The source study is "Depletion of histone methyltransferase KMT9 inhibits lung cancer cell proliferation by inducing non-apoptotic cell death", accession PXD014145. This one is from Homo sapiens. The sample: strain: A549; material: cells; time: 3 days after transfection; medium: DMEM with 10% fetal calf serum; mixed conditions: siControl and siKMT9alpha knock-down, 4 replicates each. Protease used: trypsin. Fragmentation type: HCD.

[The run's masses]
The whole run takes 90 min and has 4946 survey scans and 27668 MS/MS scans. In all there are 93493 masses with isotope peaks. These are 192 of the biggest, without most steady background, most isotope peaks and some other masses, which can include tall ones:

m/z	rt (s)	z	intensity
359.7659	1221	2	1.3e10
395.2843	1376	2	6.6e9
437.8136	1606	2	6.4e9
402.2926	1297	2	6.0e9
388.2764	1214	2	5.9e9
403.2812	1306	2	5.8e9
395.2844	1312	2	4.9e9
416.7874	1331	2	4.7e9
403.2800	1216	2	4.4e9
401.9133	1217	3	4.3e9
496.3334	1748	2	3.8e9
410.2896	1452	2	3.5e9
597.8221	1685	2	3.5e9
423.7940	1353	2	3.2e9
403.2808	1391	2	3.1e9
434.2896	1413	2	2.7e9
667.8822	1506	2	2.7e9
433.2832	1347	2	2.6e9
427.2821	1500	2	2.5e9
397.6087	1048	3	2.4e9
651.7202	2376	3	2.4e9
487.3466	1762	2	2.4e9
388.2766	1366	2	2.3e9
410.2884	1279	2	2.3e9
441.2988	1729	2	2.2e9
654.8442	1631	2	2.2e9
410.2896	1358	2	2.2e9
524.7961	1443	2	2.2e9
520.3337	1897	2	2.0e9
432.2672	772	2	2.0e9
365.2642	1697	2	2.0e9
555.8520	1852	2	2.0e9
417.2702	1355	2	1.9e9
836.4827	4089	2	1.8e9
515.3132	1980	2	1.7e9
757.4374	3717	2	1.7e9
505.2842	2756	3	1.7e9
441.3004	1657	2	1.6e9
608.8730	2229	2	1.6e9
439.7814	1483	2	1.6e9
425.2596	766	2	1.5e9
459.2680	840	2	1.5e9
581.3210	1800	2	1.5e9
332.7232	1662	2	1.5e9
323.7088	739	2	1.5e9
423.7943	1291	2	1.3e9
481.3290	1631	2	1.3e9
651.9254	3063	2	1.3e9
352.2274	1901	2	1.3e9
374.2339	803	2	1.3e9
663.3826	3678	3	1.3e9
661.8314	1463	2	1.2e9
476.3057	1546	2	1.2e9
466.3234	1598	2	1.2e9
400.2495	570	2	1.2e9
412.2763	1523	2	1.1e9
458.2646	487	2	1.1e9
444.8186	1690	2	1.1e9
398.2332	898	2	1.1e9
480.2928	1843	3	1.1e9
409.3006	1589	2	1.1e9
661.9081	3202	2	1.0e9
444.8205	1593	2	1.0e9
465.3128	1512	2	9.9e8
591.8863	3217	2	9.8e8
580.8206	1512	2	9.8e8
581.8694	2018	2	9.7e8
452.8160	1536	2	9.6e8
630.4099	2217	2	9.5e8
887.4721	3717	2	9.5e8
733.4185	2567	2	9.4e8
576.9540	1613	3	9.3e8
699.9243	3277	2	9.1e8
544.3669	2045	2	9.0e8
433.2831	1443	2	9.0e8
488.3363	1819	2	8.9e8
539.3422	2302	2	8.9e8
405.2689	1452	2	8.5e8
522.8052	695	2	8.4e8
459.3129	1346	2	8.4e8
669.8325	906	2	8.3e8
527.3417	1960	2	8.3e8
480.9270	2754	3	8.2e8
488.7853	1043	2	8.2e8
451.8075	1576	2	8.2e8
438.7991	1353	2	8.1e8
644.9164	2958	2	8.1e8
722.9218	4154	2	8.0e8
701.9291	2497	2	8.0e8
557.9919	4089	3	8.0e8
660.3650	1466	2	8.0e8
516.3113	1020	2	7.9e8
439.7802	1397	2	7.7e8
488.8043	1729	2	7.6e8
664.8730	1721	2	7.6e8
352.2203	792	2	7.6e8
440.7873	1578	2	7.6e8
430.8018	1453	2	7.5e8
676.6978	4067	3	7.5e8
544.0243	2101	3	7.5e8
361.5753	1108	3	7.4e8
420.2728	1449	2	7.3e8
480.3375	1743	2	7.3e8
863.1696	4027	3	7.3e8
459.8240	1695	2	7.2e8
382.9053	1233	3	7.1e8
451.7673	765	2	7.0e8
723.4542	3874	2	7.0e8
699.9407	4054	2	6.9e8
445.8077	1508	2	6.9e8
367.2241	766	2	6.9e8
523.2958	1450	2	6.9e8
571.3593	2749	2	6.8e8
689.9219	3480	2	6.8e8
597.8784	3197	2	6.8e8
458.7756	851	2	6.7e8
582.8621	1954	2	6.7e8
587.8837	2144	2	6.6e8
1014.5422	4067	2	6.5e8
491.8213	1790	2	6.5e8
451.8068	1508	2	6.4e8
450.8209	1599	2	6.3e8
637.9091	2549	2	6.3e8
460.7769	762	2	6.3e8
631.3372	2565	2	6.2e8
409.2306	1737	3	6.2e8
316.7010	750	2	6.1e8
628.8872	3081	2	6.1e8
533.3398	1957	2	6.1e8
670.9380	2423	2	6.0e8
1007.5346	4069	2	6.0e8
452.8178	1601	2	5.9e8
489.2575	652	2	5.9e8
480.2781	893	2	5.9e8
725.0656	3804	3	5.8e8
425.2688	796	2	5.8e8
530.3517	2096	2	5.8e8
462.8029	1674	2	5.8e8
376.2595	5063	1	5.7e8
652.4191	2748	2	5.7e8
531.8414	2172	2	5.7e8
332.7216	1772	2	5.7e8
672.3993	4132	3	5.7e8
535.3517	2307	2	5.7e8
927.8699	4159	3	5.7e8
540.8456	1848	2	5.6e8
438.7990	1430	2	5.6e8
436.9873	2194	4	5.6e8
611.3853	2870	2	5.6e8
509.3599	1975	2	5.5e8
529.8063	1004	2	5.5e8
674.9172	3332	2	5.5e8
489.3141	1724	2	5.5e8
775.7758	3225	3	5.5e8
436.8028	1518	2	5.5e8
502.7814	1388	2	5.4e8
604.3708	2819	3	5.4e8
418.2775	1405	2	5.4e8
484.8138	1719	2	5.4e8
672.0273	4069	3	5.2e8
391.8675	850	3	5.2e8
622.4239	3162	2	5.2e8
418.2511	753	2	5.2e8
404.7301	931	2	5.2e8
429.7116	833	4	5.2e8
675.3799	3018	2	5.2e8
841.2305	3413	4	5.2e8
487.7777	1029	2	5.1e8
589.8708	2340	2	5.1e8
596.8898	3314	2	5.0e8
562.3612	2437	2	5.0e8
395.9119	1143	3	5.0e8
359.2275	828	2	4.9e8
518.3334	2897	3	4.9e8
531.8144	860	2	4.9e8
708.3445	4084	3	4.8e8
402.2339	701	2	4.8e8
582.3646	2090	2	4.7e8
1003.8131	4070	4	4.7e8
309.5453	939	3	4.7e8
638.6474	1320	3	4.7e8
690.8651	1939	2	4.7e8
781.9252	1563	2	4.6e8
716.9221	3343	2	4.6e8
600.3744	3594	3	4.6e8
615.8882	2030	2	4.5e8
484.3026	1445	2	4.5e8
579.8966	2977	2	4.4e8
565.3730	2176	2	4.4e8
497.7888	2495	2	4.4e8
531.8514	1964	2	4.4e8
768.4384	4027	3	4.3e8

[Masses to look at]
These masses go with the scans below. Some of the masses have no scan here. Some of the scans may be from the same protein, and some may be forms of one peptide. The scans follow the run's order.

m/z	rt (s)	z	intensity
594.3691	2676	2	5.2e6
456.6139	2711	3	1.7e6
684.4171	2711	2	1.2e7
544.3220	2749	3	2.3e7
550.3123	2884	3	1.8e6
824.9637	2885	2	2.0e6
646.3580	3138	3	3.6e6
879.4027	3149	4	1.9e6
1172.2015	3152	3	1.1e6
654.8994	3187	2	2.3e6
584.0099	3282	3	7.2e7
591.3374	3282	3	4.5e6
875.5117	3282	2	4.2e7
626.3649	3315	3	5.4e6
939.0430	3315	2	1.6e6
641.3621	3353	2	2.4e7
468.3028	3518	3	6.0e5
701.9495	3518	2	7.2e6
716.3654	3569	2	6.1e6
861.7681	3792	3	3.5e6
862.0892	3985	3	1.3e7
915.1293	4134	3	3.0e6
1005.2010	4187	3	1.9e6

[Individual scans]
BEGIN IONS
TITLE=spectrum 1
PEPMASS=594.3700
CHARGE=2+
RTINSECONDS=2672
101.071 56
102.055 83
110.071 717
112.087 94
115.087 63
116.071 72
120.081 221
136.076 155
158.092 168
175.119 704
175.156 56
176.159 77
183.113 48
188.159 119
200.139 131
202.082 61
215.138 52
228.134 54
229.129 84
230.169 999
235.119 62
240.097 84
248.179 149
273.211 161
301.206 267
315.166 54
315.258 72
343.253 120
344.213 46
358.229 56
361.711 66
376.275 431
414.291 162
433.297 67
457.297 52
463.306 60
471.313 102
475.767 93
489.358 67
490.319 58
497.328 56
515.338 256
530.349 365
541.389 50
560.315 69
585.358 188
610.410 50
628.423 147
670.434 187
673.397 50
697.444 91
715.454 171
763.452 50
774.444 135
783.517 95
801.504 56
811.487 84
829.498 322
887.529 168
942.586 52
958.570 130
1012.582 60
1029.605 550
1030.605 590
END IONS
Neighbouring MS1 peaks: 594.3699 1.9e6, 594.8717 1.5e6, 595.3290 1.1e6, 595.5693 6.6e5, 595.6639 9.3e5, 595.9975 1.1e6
Proposed peptides:
1. (tmt)-ALTLSNLAR | 99%
Protein: ATP-binding cassette sub-family C member 2 (ABCC2, Q92887)
Matched peaks:
* 230.169 = cleaved tag
* 175.119 = y1
* 829.498 = b6
* 301.206 = b1
* 515.338 = b3
* 585.358 = p-H2O^2+
* 715.454 = b5
* 158.092 = y1-NH3
* 887.529 = y8
* 414.291 = b2
* 273.211 = a1
* 628.423 = b4
* 774.444 = y7
* 112.087 = Imm-R-NH3
* 697.444 = b5-H2O
* 229.129 = y2-NH3
* 811.487 = b6-H2O
* 560.315 = y5
* 497.328 = b3-H2O
* 801.504 = a6
* 315.166 = LSN internal
* 942.586 = b7
* 673.397 = y6
* 610.410 = b4-H2O

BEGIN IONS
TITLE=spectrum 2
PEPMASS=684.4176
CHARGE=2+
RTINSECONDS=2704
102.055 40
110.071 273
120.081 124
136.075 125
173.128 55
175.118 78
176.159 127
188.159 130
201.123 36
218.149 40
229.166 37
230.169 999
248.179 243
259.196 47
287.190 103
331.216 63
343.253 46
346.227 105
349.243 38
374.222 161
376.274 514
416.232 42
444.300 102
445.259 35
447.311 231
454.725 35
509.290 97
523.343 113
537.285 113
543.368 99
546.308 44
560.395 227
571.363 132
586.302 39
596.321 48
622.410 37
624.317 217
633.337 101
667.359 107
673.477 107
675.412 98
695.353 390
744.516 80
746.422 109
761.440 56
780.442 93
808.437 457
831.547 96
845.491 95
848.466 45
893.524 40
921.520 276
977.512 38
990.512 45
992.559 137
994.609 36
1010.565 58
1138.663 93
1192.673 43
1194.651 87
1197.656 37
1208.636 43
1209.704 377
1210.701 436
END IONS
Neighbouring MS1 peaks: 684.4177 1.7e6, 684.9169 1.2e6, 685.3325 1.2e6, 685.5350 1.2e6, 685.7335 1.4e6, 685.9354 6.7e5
Proposed peptides:
1. (tmt)-GSYSALLAK(tmt) | 99%
Protein: ATP-binding cassette sub-family C member 2 (ABCC2, Q92887)
Matched peaks:
* 230.169 = cleaved tag
* 376.274 = y1
* 808.437 = b6
* 695.353 = b5
* 921.520 = b7
* 447.311 = y2
* 560.395 = y3
* 624.317 = b4
* 374.222 = b2
* 992.559 = b8
* 136.075 = Imm-Y
* 537.285 = b3
* 667.359 = a5
* 673.477 = y4
* 346.227 = a2
* 287.190 = b1
* 543.368 = y3-NH3
* 675.412 = p-H2O^2+
* 509.290 = a3
* 831.547 = y6
* 780.442 = a6
* 744.516 = y5
* 596.321 = a4
* 259.196 = a1
* 893.524 = a7
* 994.609 = y7

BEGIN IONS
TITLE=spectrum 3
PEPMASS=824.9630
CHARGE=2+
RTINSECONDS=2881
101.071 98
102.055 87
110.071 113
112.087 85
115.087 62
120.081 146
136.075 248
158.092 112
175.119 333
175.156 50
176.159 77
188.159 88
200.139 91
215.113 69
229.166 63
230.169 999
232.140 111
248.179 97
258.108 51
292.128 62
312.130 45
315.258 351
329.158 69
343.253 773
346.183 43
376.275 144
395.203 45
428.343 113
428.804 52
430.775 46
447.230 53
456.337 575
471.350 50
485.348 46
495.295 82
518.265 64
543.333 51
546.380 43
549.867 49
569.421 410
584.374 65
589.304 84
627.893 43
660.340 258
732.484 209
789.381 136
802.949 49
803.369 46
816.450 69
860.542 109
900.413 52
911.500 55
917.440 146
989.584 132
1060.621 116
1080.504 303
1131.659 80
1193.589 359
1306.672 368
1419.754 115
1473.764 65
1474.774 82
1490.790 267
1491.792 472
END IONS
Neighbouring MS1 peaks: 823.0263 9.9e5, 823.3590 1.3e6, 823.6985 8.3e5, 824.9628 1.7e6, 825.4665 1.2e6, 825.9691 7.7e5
Proposed peptides:
1. (tmt)-LILYQEAAATNGR | 99%
Protein: Nucleoporin NDC1 (NDC1, Q9BTX1)
Matched peaks:
* 230.169 = cleaved tag
* 343.253 = b1
* 456.337 = b2
* 569.421 = b3
* 1306.672 = y12
* 1193.589 = y11
* 315.258 = a1
* 175.119 = y1
* 1080.504 = y10
* 660.340 = y7
* 136.075 = Imm-Y
* 732.484 = b4
* 917.440 = y9
* 789.381 = y8
* 989.584 = b6
* 1060.621 = b7
* 428.343 = a2
* 158.092 = y1-NH3
* 232.140 = y2
* 860.542 = b5
* 101.071 = Imm-Q
* 102.055 = Imm-E
* 112.087 = Imm-R-NH3
* 589.304 = y6
* 1131.659 = b8
* 329.158 = y3-NH3
* 816.450 = p-NH3^2+
* 215.113 = y2-NH3
* 518.265 = y5
* 292.128 = YQ internal
* 447.230 = y4
* 900.413 = y9-NH3
* 258.108 = QE internal
* 346.183 = y3

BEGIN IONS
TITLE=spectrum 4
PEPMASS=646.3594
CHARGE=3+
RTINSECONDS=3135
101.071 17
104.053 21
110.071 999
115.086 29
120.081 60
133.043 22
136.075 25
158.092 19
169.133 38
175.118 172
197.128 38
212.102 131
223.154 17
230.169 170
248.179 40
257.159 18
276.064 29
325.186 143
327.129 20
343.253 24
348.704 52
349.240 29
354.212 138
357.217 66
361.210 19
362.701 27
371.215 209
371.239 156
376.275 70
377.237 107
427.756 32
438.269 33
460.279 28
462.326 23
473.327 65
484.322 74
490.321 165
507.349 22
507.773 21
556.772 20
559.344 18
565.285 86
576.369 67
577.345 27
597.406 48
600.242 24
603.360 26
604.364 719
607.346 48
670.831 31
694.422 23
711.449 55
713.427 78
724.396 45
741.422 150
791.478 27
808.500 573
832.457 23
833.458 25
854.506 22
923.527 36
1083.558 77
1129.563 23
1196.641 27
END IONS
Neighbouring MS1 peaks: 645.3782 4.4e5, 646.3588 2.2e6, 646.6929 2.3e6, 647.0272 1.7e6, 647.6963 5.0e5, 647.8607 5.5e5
Proposed peptides:
1. (tmt)-FINHLC(cam)DPNIIPVR | 99%
Protein: Histone-lysine N-methyltransferase EHMT2 (EHMT2, Q96KQ7)
Matched peaks:
* 110.071 = Imm-H
* 604.364 = b3
* 808.500 = y7
* 371.215 = b4^2+
* 175.118 = y1
* 230.169 = cleaved tag
* 490.321 = b2
* 371.239 = y3
* 741.422 = b4
* 325.186 = PNI internal
* 354.212 = y3-NH3
* 212.102 = PN internal
* 377.237 = b1
* 565.285 = b7^2+
* 713.427 = a4
* 1083.558 = y9
* 484.322 = y4
* 576.369 = a3
* 120.081 = Imm-F
* 711.449 = y6
* 597.406 = y5
* 724.396 = b4-NH3
* 197.128 = PV internal
* 169.133 = PV-CO internal
* 923.527 = y8
* 438.269 = PNII internal
* 427.756 = b5^2+
* 670.831 = b9^2+
* 276.064 = C(cam)D internal
* 349.240 = a1
* 362.701 = b4-NH3^2+
* 791.478 = y7-NH3
* 1196.641 = y10
* 1129.563 = b7
* 462.326 = a2
* 694.422 = y6-NH3
* 854.506 = b5
* 133.043 = Imm-C(cam)
* 507.773 = b6^2+
* 556.772 = b7-NH3^2+
* 327.129 = DPN internal
* 158.092 = y1-NH3
* 257.159 = y2-NH3

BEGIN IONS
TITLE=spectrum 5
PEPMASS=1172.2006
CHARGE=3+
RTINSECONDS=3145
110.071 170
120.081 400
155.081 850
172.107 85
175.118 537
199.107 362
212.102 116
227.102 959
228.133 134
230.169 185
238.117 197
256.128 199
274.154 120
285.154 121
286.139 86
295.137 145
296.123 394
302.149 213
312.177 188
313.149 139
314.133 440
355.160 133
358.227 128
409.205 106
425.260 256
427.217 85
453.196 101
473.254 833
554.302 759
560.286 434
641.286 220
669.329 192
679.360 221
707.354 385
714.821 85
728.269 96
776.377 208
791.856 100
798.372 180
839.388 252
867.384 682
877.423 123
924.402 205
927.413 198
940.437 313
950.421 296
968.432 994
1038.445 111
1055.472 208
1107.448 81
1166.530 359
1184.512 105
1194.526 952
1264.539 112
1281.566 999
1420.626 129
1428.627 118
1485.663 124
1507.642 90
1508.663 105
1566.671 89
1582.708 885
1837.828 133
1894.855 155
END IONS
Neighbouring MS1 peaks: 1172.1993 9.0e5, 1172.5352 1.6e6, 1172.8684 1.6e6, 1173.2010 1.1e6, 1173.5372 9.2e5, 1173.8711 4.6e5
Proposed peptides:
1. (tmt)-GADSFC(cam)TPEPESLGPGTPGFPEQEEDELHR | 99%
Protein: Anion exchange protein 2 (SLC4A2, P04920)
Matched peaks:
* 1281.566 = y10
* 968.432 = b7
* 227.102 = PE internal
* 1194.526 = b9
* 1582.708 = y13
* 155.081 = GP internal
* 473.254 = b3
* 554.302 = y4
* 867.384 = b6
* 175.118 = y1
* 314.133 = PES internal
* 560.286 = b4
* 120.081 = Imm-F
* 296.123 = PES-H2O internal
* 707.354 = b5
* 199.107 = TP internal
* 1166.530 = p-NH3^3+
* 940.437 = a7
* 950.421 = b7-H2O
* 425.260 = y3
* 839.388 = a6
* 679.360 = a5
* 641.286 = y10^2+
* 302.149 = PGF internal
* 1055.472 = y8
* 256.128 = PGT internal
* 927.413 = y7
* 238.117 = PGT-H2O internal
* 669.329 = y5
* 312.177 = y2
* 230.169 = cleaved tag
* 798.372 = y6
* 110.071 = Imm-H
* 1894.855 = y17
* 313.149 = GPGT internal
* 355.160 = PEQ internal
* 1837.828 = y16
* 1420.626 = b11
* 358.227 = b2
* 1485.663 = y12
* 1428.627 = y11
* 212.102 = GPG internal
* 1264.539 = y10-NH3
* 1038.445 = y8-NH3
* 1184.512 = y9
* 453.196 = PEPE internal
* 791.856 = y13^2+
* 728.269 = PEQEED internal
* 1507.642 = b12
* 714.821 = y11^2+
* 427.217 = PESL internal

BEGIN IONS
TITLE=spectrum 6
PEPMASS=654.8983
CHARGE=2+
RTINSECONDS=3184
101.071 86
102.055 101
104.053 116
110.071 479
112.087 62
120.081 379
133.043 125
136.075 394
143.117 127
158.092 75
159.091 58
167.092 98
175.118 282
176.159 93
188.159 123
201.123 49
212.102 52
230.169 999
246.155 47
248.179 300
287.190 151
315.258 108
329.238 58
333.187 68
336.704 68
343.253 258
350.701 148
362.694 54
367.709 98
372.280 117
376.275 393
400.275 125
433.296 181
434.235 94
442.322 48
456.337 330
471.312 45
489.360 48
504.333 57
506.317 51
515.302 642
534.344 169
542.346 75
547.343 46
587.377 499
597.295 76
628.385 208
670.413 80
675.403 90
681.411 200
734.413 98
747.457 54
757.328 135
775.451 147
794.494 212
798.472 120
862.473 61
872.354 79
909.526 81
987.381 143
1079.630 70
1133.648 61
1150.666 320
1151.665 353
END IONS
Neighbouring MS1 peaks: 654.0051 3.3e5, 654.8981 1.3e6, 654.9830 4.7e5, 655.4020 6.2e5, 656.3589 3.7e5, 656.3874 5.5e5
Proposed peptides:
1. (tmt)-GIDIFTGK(tmt) | 99%
Protein: Eukaryotic translation initiation factor 5A-1 (EIF5A, P63241) (or a close relative)
Matched peaks:
* 230.169 = cleaved tag
* 515.302 = b3
* 376.275 = y1
* 120.081 = Imm-F
* 794.494 = y5
* 628.385 = b4
* 681.411 = y4
* 433.296 = y2
* 534.344 = y3
* 287.190 = b1
* 775.451 = b5
* 400.275 = b2
* 372.280 = a2
* 909.526 = y6
* 747.457 = a5

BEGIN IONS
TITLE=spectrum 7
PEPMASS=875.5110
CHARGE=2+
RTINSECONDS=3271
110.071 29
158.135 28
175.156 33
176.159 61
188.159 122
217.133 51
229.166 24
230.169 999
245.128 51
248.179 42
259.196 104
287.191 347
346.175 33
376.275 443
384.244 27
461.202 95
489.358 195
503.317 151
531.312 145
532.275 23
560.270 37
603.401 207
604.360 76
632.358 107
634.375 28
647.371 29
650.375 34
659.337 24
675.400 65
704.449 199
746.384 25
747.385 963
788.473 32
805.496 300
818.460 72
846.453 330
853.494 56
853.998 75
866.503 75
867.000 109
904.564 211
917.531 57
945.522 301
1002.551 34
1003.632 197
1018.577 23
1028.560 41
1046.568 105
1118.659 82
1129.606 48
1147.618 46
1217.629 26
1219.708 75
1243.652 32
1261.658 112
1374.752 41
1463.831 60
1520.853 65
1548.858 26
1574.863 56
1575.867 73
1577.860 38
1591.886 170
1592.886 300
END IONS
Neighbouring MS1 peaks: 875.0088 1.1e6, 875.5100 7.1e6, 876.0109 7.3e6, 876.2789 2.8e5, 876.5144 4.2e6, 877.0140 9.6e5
Proposed peptides:
1. (tmt)-GPFTDVVTTNLK(tmt) | 99%
Protein: Vesicle-associated membrane protein-associated protein B/C (VAPB, O95292) (or a close relative)
Matched peaks:
* 230.169 = cleaved tag
* 747.385 = b5
* 376.275 = y1
* 287.191 = b1
* 846.453 = b6
* 945.522 = b7
* 805.496 = y5
* 904.564 = y6
* 603.401 = y3
* 704.449 = y4
* 1003.632 = y7
* 489.358 = y2
* 503.317 = a3
* 531.312 = b3
* 1261.658 = b10
* 867.000 = p-NH3^2+
* 632.358 = b4
* 1046.568 = b8
* 259.196 = a1
* 461.202 = PFTD internal
* 1118.659 = y8
* 604.360 = a4
* 866.503 = p-H2O^2+
* 1219.708 = y9
* 818.460 = a6
* 1463.831 = y11
* 917.531 = a7
* 217.133 = PF-CO internal
* 245.128 = PF internal
* 1129.606 = b9-H2O
* 1147.618 = b9
* 1374.752 = b11
* 1028.560 = b8-H2O
* 560.270 = PFTDV internal
* 346.175 = PFT internal
* 788.473 = y5-NH3
* 1243.652 = b10-H2O
* 384.244 = b2
* 659.337 = PFTDVV internal
* 1018.577 = a8

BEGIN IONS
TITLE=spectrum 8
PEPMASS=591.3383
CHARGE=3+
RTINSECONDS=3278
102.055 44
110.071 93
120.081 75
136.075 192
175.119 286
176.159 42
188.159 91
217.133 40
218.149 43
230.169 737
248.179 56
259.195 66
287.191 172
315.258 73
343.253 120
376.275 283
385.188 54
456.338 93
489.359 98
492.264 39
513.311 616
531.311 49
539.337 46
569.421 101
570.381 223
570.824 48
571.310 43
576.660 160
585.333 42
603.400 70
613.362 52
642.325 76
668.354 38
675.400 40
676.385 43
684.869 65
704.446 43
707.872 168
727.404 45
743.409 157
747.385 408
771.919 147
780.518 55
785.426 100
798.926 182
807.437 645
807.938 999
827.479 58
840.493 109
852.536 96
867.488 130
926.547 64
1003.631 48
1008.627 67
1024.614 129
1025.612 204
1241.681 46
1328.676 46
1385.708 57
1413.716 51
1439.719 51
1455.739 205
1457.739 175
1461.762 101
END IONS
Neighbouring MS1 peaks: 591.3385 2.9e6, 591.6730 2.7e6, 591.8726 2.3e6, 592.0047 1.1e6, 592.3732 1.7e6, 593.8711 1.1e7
Proposed peptides: unassigned

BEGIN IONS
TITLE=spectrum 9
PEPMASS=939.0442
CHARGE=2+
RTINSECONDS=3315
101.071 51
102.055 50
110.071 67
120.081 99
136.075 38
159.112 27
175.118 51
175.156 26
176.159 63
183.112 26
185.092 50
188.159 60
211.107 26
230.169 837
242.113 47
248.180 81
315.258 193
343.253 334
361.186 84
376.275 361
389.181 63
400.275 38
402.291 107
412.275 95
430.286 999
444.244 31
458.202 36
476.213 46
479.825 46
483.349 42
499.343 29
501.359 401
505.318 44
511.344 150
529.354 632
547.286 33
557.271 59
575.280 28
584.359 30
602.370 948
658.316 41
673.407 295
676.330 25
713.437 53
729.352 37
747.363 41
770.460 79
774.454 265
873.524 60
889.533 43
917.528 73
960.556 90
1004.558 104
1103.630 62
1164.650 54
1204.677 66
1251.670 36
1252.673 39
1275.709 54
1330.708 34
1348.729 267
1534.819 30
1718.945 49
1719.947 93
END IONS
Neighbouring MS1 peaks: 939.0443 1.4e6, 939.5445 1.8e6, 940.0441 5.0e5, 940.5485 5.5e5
Proposed peptides:
1. (tmt)-LSVPSGFSVTAPEK(tmt) | 99%
Protein: Anion exchange protein 2 (SLC4A2, P04920)
Matched peaks:
* 430.286 = b2
* 602.370 = y3
* 230.169 = cleaved tag
* 529.354 = b3
* 501.359 = a3
* 376.275 = y1
* 343.253 = b1
* 673.407 = y4
* 1348.729 = y11
* 774.454 = y5
* 315.258 = a1
* 511.344 = b3-H2O
* 402.291 = a2
* 1004.558 = b8
* 120.081 = Imm-F
* 412.275 = b2-H2O
* 960.556 = y7
* 770.460 = b6
* 917.528 = b7
* 1204.677 = b10
* 389.181 = PSGF internal
* 1103.630 = b9
* 873.524 = y6
* 1164.650 = y9
* 1275.709 = b11
* 713.437 = b5
* 102.055 = Imm-E
* 185.092 = PS internal
* 242.113 = PSG internal
* 476.213 = PSGFS internal
* 505.318 = y2
* 889.533 = a7
* 1252.673 = y10 iso1
* 1251.670 = y10
* 1330.708 = y11-H2O
* 1534.819 = y13
* 584.359 = y3-H2O
* 575.280 = PSGFSV internal

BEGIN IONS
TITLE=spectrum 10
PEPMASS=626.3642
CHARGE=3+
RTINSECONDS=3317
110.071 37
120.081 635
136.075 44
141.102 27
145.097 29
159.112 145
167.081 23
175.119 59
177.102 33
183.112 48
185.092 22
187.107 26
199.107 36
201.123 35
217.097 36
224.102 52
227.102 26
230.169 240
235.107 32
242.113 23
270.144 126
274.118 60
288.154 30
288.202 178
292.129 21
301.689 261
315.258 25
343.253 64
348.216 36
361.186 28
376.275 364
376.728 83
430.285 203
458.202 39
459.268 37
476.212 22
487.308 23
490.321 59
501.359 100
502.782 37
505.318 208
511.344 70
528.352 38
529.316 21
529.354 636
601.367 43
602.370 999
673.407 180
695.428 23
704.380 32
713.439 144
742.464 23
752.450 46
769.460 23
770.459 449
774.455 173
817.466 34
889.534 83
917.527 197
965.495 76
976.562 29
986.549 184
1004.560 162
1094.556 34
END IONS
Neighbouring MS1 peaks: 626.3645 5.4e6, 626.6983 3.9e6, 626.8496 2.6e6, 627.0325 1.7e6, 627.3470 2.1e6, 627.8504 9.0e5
Same neutral mass as scan 9, in a different charge state and at about the same time. Shared peaks include that scan's b6, b7, b8, y1, y2, y3, y4 and y5.
Proposed peptides:
1. (tmt)-LSVPSGFSVTAPEK(tmt) | 99%
Protein: Anion exchange protein 2 (SLC4A2, P04920)
Matched peaks:
* 602.370 = y3
* 529.354 = b3
* 120.081 = Imm-F
* 770.459 = b6
* 376.275 = y1
* 301.689 = y3^2+
* 230.169 = cleaved tag
* 505.318 = y2
* 430.285 = b2
* 917.527 = b7
* 986.549 = b8-H2O
* 673.407 = y4
* 774.455 = y5
* 1004.560 = b8
* 159.112 = SV-CO internal
* 713.439 = b5
* 270.144 = TAP internal
* 501.359 = a3
* 889.534 = a7
* 511.344 = b3-H2O
* 343.253 = b1
* 274.118 = SGF-H2O internal
* 224.102 = PSG-H2O internal
* 183.112 = VT-H2O internal
* 752.450 = b6-H2O
* 199.107 = PE-CO internal
* 217.097 = FS-H2O internal
* 201.123 = VT internal
* 235.107 = FS internal
* 288.154 = SVT internal
* 976.562 = a8
* 227.102 = PE internal
* 187.107 = SV internal
* 315.258 = a1
* 487.308 = y2-H2O
* 167.081 = PS-H2O internal
* 242.113 = PSG internal
* 742.464 = a6
* 695.428 = b5-H2O
* 185.092 = PS internal
* 476.212 = PSGFS internal
* 292.129 = SGF internal

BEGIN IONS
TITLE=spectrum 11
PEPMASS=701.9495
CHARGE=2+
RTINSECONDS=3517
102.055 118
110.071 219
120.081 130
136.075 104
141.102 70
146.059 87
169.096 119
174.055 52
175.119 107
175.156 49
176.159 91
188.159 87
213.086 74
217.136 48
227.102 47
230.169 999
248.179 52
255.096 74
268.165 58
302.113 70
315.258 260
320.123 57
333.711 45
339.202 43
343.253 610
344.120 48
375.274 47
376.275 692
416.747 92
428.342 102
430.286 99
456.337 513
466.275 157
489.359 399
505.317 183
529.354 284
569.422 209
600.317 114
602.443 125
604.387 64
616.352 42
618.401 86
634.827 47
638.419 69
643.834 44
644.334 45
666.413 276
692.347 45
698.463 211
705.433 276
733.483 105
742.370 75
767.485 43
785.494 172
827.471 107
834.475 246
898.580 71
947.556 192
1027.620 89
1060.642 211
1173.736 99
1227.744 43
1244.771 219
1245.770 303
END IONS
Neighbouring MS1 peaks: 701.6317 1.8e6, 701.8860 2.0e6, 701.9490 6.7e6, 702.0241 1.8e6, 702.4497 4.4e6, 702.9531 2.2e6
Proposed peptides:
1. (tmt)-LLIESLEK(tmt) | 99%
Protein: TBC1 domain family member 15 (TBC1D15, Q8TC07)
Matched peaks:
* 230.169 = cleaved tag
* 376.275 = y1
* 343.253 = b1
* 456.337 = b2
* 705.433 = y4
* 315.258 = a1
* 834.475 = y5
* 698.463 = b4
* 1060.642 = y7
* 569.422 = b3
* 947.556 = y6
* 505.317 = y2
* 785.494 = b5
* 102.055 = Imm-E
* 428.342 = a2
* 1027.620 = b7
* 618.401 = y3
* 898.580 = b6
* 767.485 = b5-H2O

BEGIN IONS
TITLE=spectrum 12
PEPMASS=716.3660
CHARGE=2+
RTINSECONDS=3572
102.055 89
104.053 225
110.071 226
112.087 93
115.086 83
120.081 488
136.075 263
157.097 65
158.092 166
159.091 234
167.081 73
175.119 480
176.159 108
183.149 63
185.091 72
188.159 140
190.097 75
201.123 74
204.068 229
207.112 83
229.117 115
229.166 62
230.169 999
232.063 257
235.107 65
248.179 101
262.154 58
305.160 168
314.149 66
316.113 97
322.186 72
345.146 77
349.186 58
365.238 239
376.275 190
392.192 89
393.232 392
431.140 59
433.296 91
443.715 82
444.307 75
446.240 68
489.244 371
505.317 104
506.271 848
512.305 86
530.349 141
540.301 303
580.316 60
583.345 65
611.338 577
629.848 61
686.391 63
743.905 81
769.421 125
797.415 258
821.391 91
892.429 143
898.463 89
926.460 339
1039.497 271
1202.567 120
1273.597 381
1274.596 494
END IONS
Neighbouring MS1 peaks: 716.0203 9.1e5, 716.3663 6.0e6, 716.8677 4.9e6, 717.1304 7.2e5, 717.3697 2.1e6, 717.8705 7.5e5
Proposed peptides:
1. (tmt)-YFAWEPSFR | 99%
Protein: ATP-binding cassette sub-family C member 2 (ABCC2, Q92887)
Matched peaks:
* 230.169 = cleaved tag
* 506.271 = y4
* 611.338 = b3
* 120.081 = Imm-F
* 175.119 = y1
* 393.232 = b1
* 489.244 = y4-NH3
* 926.460 = b5
* 540.301 = b2
* 1039.497 = y8
* 136.075 = Imm-Y
* 797.415 = b4
* 365.238 = a1
* 159.091 = Imm-W
* 305.160 = y2-NH3
* 158.092 = y1-NH3
* 892.429 = y7
* 769.421 = a4
* 112.087 = Imm-R-NH3
* 821.391 = y6
* 898.463 = a5
* 102.055 = Imm-E
* 392.192 = y3-NH3
* 512.305 = a2
* 207.112 = SF-CO internal
* 167.081 = PS-H2O internal
* 322.186 = y2
* 185.091 = PS internal
* 235.107 = SF internal
* 583.345 = a3
* 157.097 = PS-CO internal

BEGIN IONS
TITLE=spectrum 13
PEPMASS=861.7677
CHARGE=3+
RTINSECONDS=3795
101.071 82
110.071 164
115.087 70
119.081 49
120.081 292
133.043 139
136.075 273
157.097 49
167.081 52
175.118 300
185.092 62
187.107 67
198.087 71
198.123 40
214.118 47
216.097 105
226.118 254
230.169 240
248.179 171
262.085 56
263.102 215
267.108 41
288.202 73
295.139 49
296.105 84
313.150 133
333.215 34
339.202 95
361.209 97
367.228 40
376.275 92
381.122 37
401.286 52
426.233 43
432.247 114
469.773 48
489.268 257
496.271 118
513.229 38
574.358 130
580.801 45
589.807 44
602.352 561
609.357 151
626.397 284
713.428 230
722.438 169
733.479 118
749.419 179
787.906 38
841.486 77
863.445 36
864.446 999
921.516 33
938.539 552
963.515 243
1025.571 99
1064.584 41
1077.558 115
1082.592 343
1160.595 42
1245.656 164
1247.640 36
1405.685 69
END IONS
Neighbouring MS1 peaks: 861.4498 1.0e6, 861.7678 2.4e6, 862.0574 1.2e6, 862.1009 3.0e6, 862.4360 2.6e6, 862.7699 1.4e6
Proposed peptides:
1. (tmt)-MAGIFDVNTC(cam)YGSPQSPQLIR | 99%
Protein: Nucleoporin NDC1 (NDC1, Q9BTX1)
Matched peaks:
* 864.446 = b6
* 602.352 = b4
* 938.539 = y8
* 1082.592 = y10
* 175.118 = y1
* 120.081 = Imm-F
* 626.397 = y5
* 136.075 = Imm-Y
* 489.268 = b3
* 226.118 = PQ internal
* 963.515 = b7
* 230.169 = cleaved tag
* 713.428 = y6
* 263.102 = FD internal
* 749.419 = b5
* 1245.656 = y11
* 133.043 = Imm-C(cam)
* 313.150 = SPQ internal
* 574.358 = a4
* 1077.558 = b8
* 432.247 = b2
* 216.097 = NT internal
* 1025.571 = y9
* 361.209 = b1
* 339.202 = PQL internal
* 101.071 = Imm-Q
* 841.486 = y7
* 288.202 = y2
* 198.087 = NT-H2O internal
* 1405.685 = y12
* 185.092 = SP internal
* 262.085 = TC(cam) internal
* 401.286 = y3
* 167.081 = SP-H2O internal
* 295.139 = SPQ-H2O internal
* 157.097 = SP-CO internal
* 469.773 = y8^2+
* 214.118 = VN internal
* 426.233 = SPQL internal
* 1160.595 = b9-H2O
* 1064.584 = y10-H2O
* 198.123 = PQ-CO internal
* 381.122 = C(cam)YG internal
* 333.215 = a1
* 921.516 = y8-NH3

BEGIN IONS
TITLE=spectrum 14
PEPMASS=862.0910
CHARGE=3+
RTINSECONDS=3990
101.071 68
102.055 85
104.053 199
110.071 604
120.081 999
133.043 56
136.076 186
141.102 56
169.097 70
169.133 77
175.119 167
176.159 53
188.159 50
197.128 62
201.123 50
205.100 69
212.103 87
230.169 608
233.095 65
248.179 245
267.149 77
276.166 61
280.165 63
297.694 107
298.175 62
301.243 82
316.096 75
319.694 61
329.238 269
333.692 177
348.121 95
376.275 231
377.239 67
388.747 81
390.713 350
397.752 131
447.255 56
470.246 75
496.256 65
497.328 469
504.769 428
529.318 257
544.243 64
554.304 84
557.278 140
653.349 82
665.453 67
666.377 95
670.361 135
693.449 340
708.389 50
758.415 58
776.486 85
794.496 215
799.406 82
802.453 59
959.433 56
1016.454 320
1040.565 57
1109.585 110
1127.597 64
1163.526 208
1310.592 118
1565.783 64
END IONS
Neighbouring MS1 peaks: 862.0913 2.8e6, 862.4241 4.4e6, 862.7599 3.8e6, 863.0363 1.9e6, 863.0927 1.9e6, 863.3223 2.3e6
Proposed peptides:
1. (tmt)-VPAPVTMDSFFFGC(cam)ELSGHTR | 99%
Protein: Nucleoplasmin-3 (NPM3, O75607)
Matched peaks:
* 120.081 = Imm-F
* 230.169 = cleaved tag
* 110.071 = Imm-H
* 497.328 = b3
* 693.449 = b5
* 1016.454 = y9
* 329.238 = b1
* 794.496 = b6
* 1163.526 = y10
* 104.053 = Imm-M
* 175.119 = y1
* 557.278 = y5
* 670.361 = y6
* 1310.592 = y11
* 1109.585 = b9-H2O
* 348.121 = TMD internal
* 776.486 = b6-H2O
* 102.055 = Imm-E
* 301.243 = a1
* 799.406 = y7
* 169.133 = PV-CO internal
* 470.246 = y4
* 169.097 = PA internal
* 205.100 = TM-CO internal
* 665.453 = a5
* 233.095 = TM internal
* 1127.597 = b9
* 544.243 = PVTMD internal
* 280.165 = PVT-H2O internal
* 197.128 = PV internal
* 298.175 = PVT internal
* 276.166 = y2
* 1040.565 = b8
* 959.433 = y8
* 141.102 = PA-CO internal
* 133.043 = Imm-C(cam)
* 201.123 = VT internal

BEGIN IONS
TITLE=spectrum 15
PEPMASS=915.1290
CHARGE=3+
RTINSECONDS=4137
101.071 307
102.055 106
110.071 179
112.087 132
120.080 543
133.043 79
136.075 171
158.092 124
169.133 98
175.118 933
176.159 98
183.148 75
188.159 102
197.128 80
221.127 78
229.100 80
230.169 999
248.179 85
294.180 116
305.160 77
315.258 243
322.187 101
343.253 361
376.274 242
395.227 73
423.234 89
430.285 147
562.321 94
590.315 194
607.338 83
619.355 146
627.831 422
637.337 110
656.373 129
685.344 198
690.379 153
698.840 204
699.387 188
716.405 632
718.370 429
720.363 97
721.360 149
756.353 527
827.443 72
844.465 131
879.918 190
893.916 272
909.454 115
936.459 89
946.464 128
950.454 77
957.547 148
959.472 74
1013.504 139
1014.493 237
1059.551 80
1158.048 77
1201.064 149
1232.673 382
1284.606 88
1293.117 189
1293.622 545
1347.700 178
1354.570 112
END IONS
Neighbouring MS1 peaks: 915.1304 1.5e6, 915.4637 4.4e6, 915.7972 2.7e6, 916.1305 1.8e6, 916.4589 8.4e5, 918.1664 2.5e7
Proposed peptides:
1. (tmt)-LSC(cam)QPMLSLDDFQLQPPVTFR plus a sodium ion in place of a proton (+21.982 Da), site not determined | 90%
Protein: Nucleoplasmin-3 (NPM3, O75607)
Matched peaks:
* 230.169 = cleaved tag
* 175.118 = y1
* 716.405 = y6
* 120.080 = Imm-F
* 718.370 = b4
* 1232.673 = y10
* 343.253 = b1
* 101.071 = Imm-Q
* 315.258 = a1
* 590.315 = b3
* 1347.700 = y11
* 690.379 = a4
* 1201.064 = y20^2+
* 957.547 = y8
* 430.285 = b2
* 619.355 = y5
* 1013.504 = y17^2+
* 112.087 = Imm-R-NH3
* 844.465 = y7
* 946.464 = b6
* 158.092 = y1-NH3
* 294.180 = PPV internal
* 909.454 = p-NH3^3+
* 322.187 = y2
* 169.133 = PV-CO internal
* 562.321 = a3
* 423.234 = y3
* 197.128 = PV internal
* 1059.551 = b7
* 229.100 = PM internal
* 133.043 = Imm-C(cam)
* 305.160 = y2-NH3
* 395.227 = PPVT internal
* 827.443 = y7-NH3

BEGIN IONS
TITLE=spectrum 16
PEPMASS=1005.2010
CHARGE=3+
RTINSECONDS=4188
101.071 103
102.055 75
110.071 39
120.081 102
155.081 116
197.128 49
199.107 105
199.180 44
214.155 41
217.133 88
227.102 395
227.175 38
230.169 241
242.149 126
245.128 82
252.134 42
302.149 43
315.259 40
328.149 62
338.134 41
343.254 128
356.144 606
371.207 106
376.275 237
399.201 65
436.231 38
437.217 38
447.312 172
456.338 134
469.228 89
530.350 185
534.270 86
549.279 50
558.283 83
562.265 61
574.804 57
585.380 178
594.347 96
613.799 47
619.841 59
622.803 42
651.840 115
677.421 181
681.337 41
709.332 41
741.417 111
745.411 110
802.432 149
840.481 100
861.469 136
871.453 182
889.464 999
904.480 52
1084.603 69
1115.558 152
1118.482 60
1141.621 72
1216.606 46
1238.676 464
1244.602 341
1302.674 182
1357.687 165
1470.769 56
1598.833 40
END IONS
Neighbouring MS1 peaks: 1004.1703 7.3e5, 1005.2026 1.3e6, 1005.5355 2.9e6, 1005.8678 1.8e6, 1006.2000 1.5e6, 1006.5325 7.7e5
Proposed peptides:
1. (tmt)-IIEC(cam)GSPEELLQIPGPFYFM(ox)AK(tmt) | 99%
Protein: ATP-binding cassette sub-family C member 2 (ABCC2, Q92887)
Matched peaks:
* 889.464 = b6
* 356.144 = PEE internal
* 1238.676 = y9-CH4SO
* 227.102 = PE internal
* 1244.602 = b9
* 230.169 = cleaved tag
* 376.275 = y1
* 530.350 = y3-CH4SO
* 871.453 = b6-H2O
* 1302.674 = y9
* 677.421 = y4-CH4SO
* 585.380 = b3
* 447.312 = y2
* 1357.687 = b10
* 1115.558 = b8
* 802.432 = b5
* 861.469 = a6
* 456.338 = b2
* 343.254 = b1
* 242.149 = LQ internal
* 155.081 = PG internal
* 651.840 = y9^2+
* 741.417 = y4
* 745.411 = b4
* 371.207 = y4^2+
* 199.107 = PE-CO internal
* 101.071 = Imm-Q
* 120.081 = Imm-F
* 840.481 = y5-CH4SO
* 594.347 = y3
* 469.228 = PEEL internal
* 217.133 = PF-CO internal
* 245.128 = PF internal
* 102.055 = Imm-E
* 1141.621 = y8-CH4SO
* 1084.603 = y7-CH4SO
* 399.201 = PGPF internal
* 562.265 = PGPFY internal
* 619.841 = y9-CH4SO^2+
* 574.804 = y7^2+
* 1470.769 = b11
* 904.480 = y5
* 1216.606 = a9
* 199.180 = LL-CO internal
* 302.149 = GPF internal
* 252.134 = PGP internal
* 338.134 = PEE-H2O internal
* 214.155 = LQ-CO internal
* 709.332 = PGPFYF internal
* 315.259 = a1
* 1598.833 = b12
* 227.175 = LL internal

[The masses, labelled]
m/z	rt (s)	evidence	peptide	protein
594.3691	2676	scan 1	(tmt)-ALTLSNLAR	ABCC2
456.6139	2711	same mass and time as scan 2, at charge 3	(tmt)-GSYSALLAK(tmt)	ABCC2
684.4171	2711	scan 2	(tmt)-GSYSALLAK(tmt)	ABCC2
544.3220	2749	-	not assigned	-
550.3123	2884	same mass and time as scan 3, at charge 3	(tmt)-LILYQEAAATNGR	NDC1
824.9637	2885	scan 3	(tmt)-LILYQEAAATNGR	NDC1
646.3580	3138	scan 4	(tmt)-FINHLC(cam)DPNIIPVR	EHMT2
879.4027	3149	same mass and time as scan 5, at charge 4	(tmt)-GADSFC(cam)TPEPESLGPGTPGFPEQEEDELHR	SLC4A2
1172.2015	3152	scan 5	(tmt)-GADSFC(cam)TPEPESLGPGTPGFPEQEEDELHR	SLC4A2
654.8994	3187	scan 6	(tmt)-GIDIFTGK(tmt)	EIF5A (or a close relative)
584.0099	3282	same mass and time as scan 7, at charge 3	(tmt)-GPFTDVVTTNLK(tmt)	VAPB (or a close relative)
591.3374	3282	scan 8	not assigned	-
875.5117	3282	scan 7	(tmt)-GPFTDVVTTNLK(tmt)	VAPB (or a close relative)
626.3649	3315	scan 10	(tmt)-LSVPSGFSVTAPEK(tmt)	SLC4A2
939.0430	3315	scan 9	(tmt)-LSVPSGFSVTAPEK(tmt)	SLC4A2
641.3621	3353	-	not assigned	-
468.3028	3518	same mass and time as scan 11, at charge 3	(tmt)-LLIESLEK(tmt)	TBC1D15
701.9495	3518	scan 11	(tmt)-LLIESLEK(tmt)	TBC1D15
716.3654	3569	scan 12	(tmt)-YFAWEPSFR	ABCC2
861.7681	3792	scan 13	(tmt)-MAGIFDVNTC(cam)YGSPQSPQLIR	NDC1
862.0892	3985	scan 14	(tmt)-VPAPVTMDSFFFGC(cam)ELSGHTR	NPM3
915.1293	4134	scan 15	(tmt)-LSC(cam)QPMLSLDDFQLQPPVTFR + a sodium ion in place of a proton (+21.982 Da) (site open)	NPM3
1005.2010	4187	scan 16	(tmt)-IIEC(cam)GSPEELLQIPGPFYFM(ox)AK(tmt)	ABCC2

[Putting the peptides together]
- Scans 1, 2, 12 and 16: 4 peptides of ATP-binding cassette sub-family C member 2 (ABCC2, Q92887). These scans cover residues 404-412, 514-522, 843-851 and 1512-1533 of its 1545 residues.
- Scans 3 and 13: 2 peptides of Nucleoporin NDC1 (NDC1, Q9BTX1). These scans cover residues 380-392 and 459-479 of its 674 residues.
- Scans 5, 9 and 10: 2 peptides of Anion exchange protein 2 (SLC4A2, P04920). These scans cover residues 11-40 and 962-975 of its 1241 residues.
- Scans 14 and 15: 2 peptides of Nucleoplasmin-3 (NPM3, O75607). These scans cover residues 28-48 and 103-123 of its 178 residues.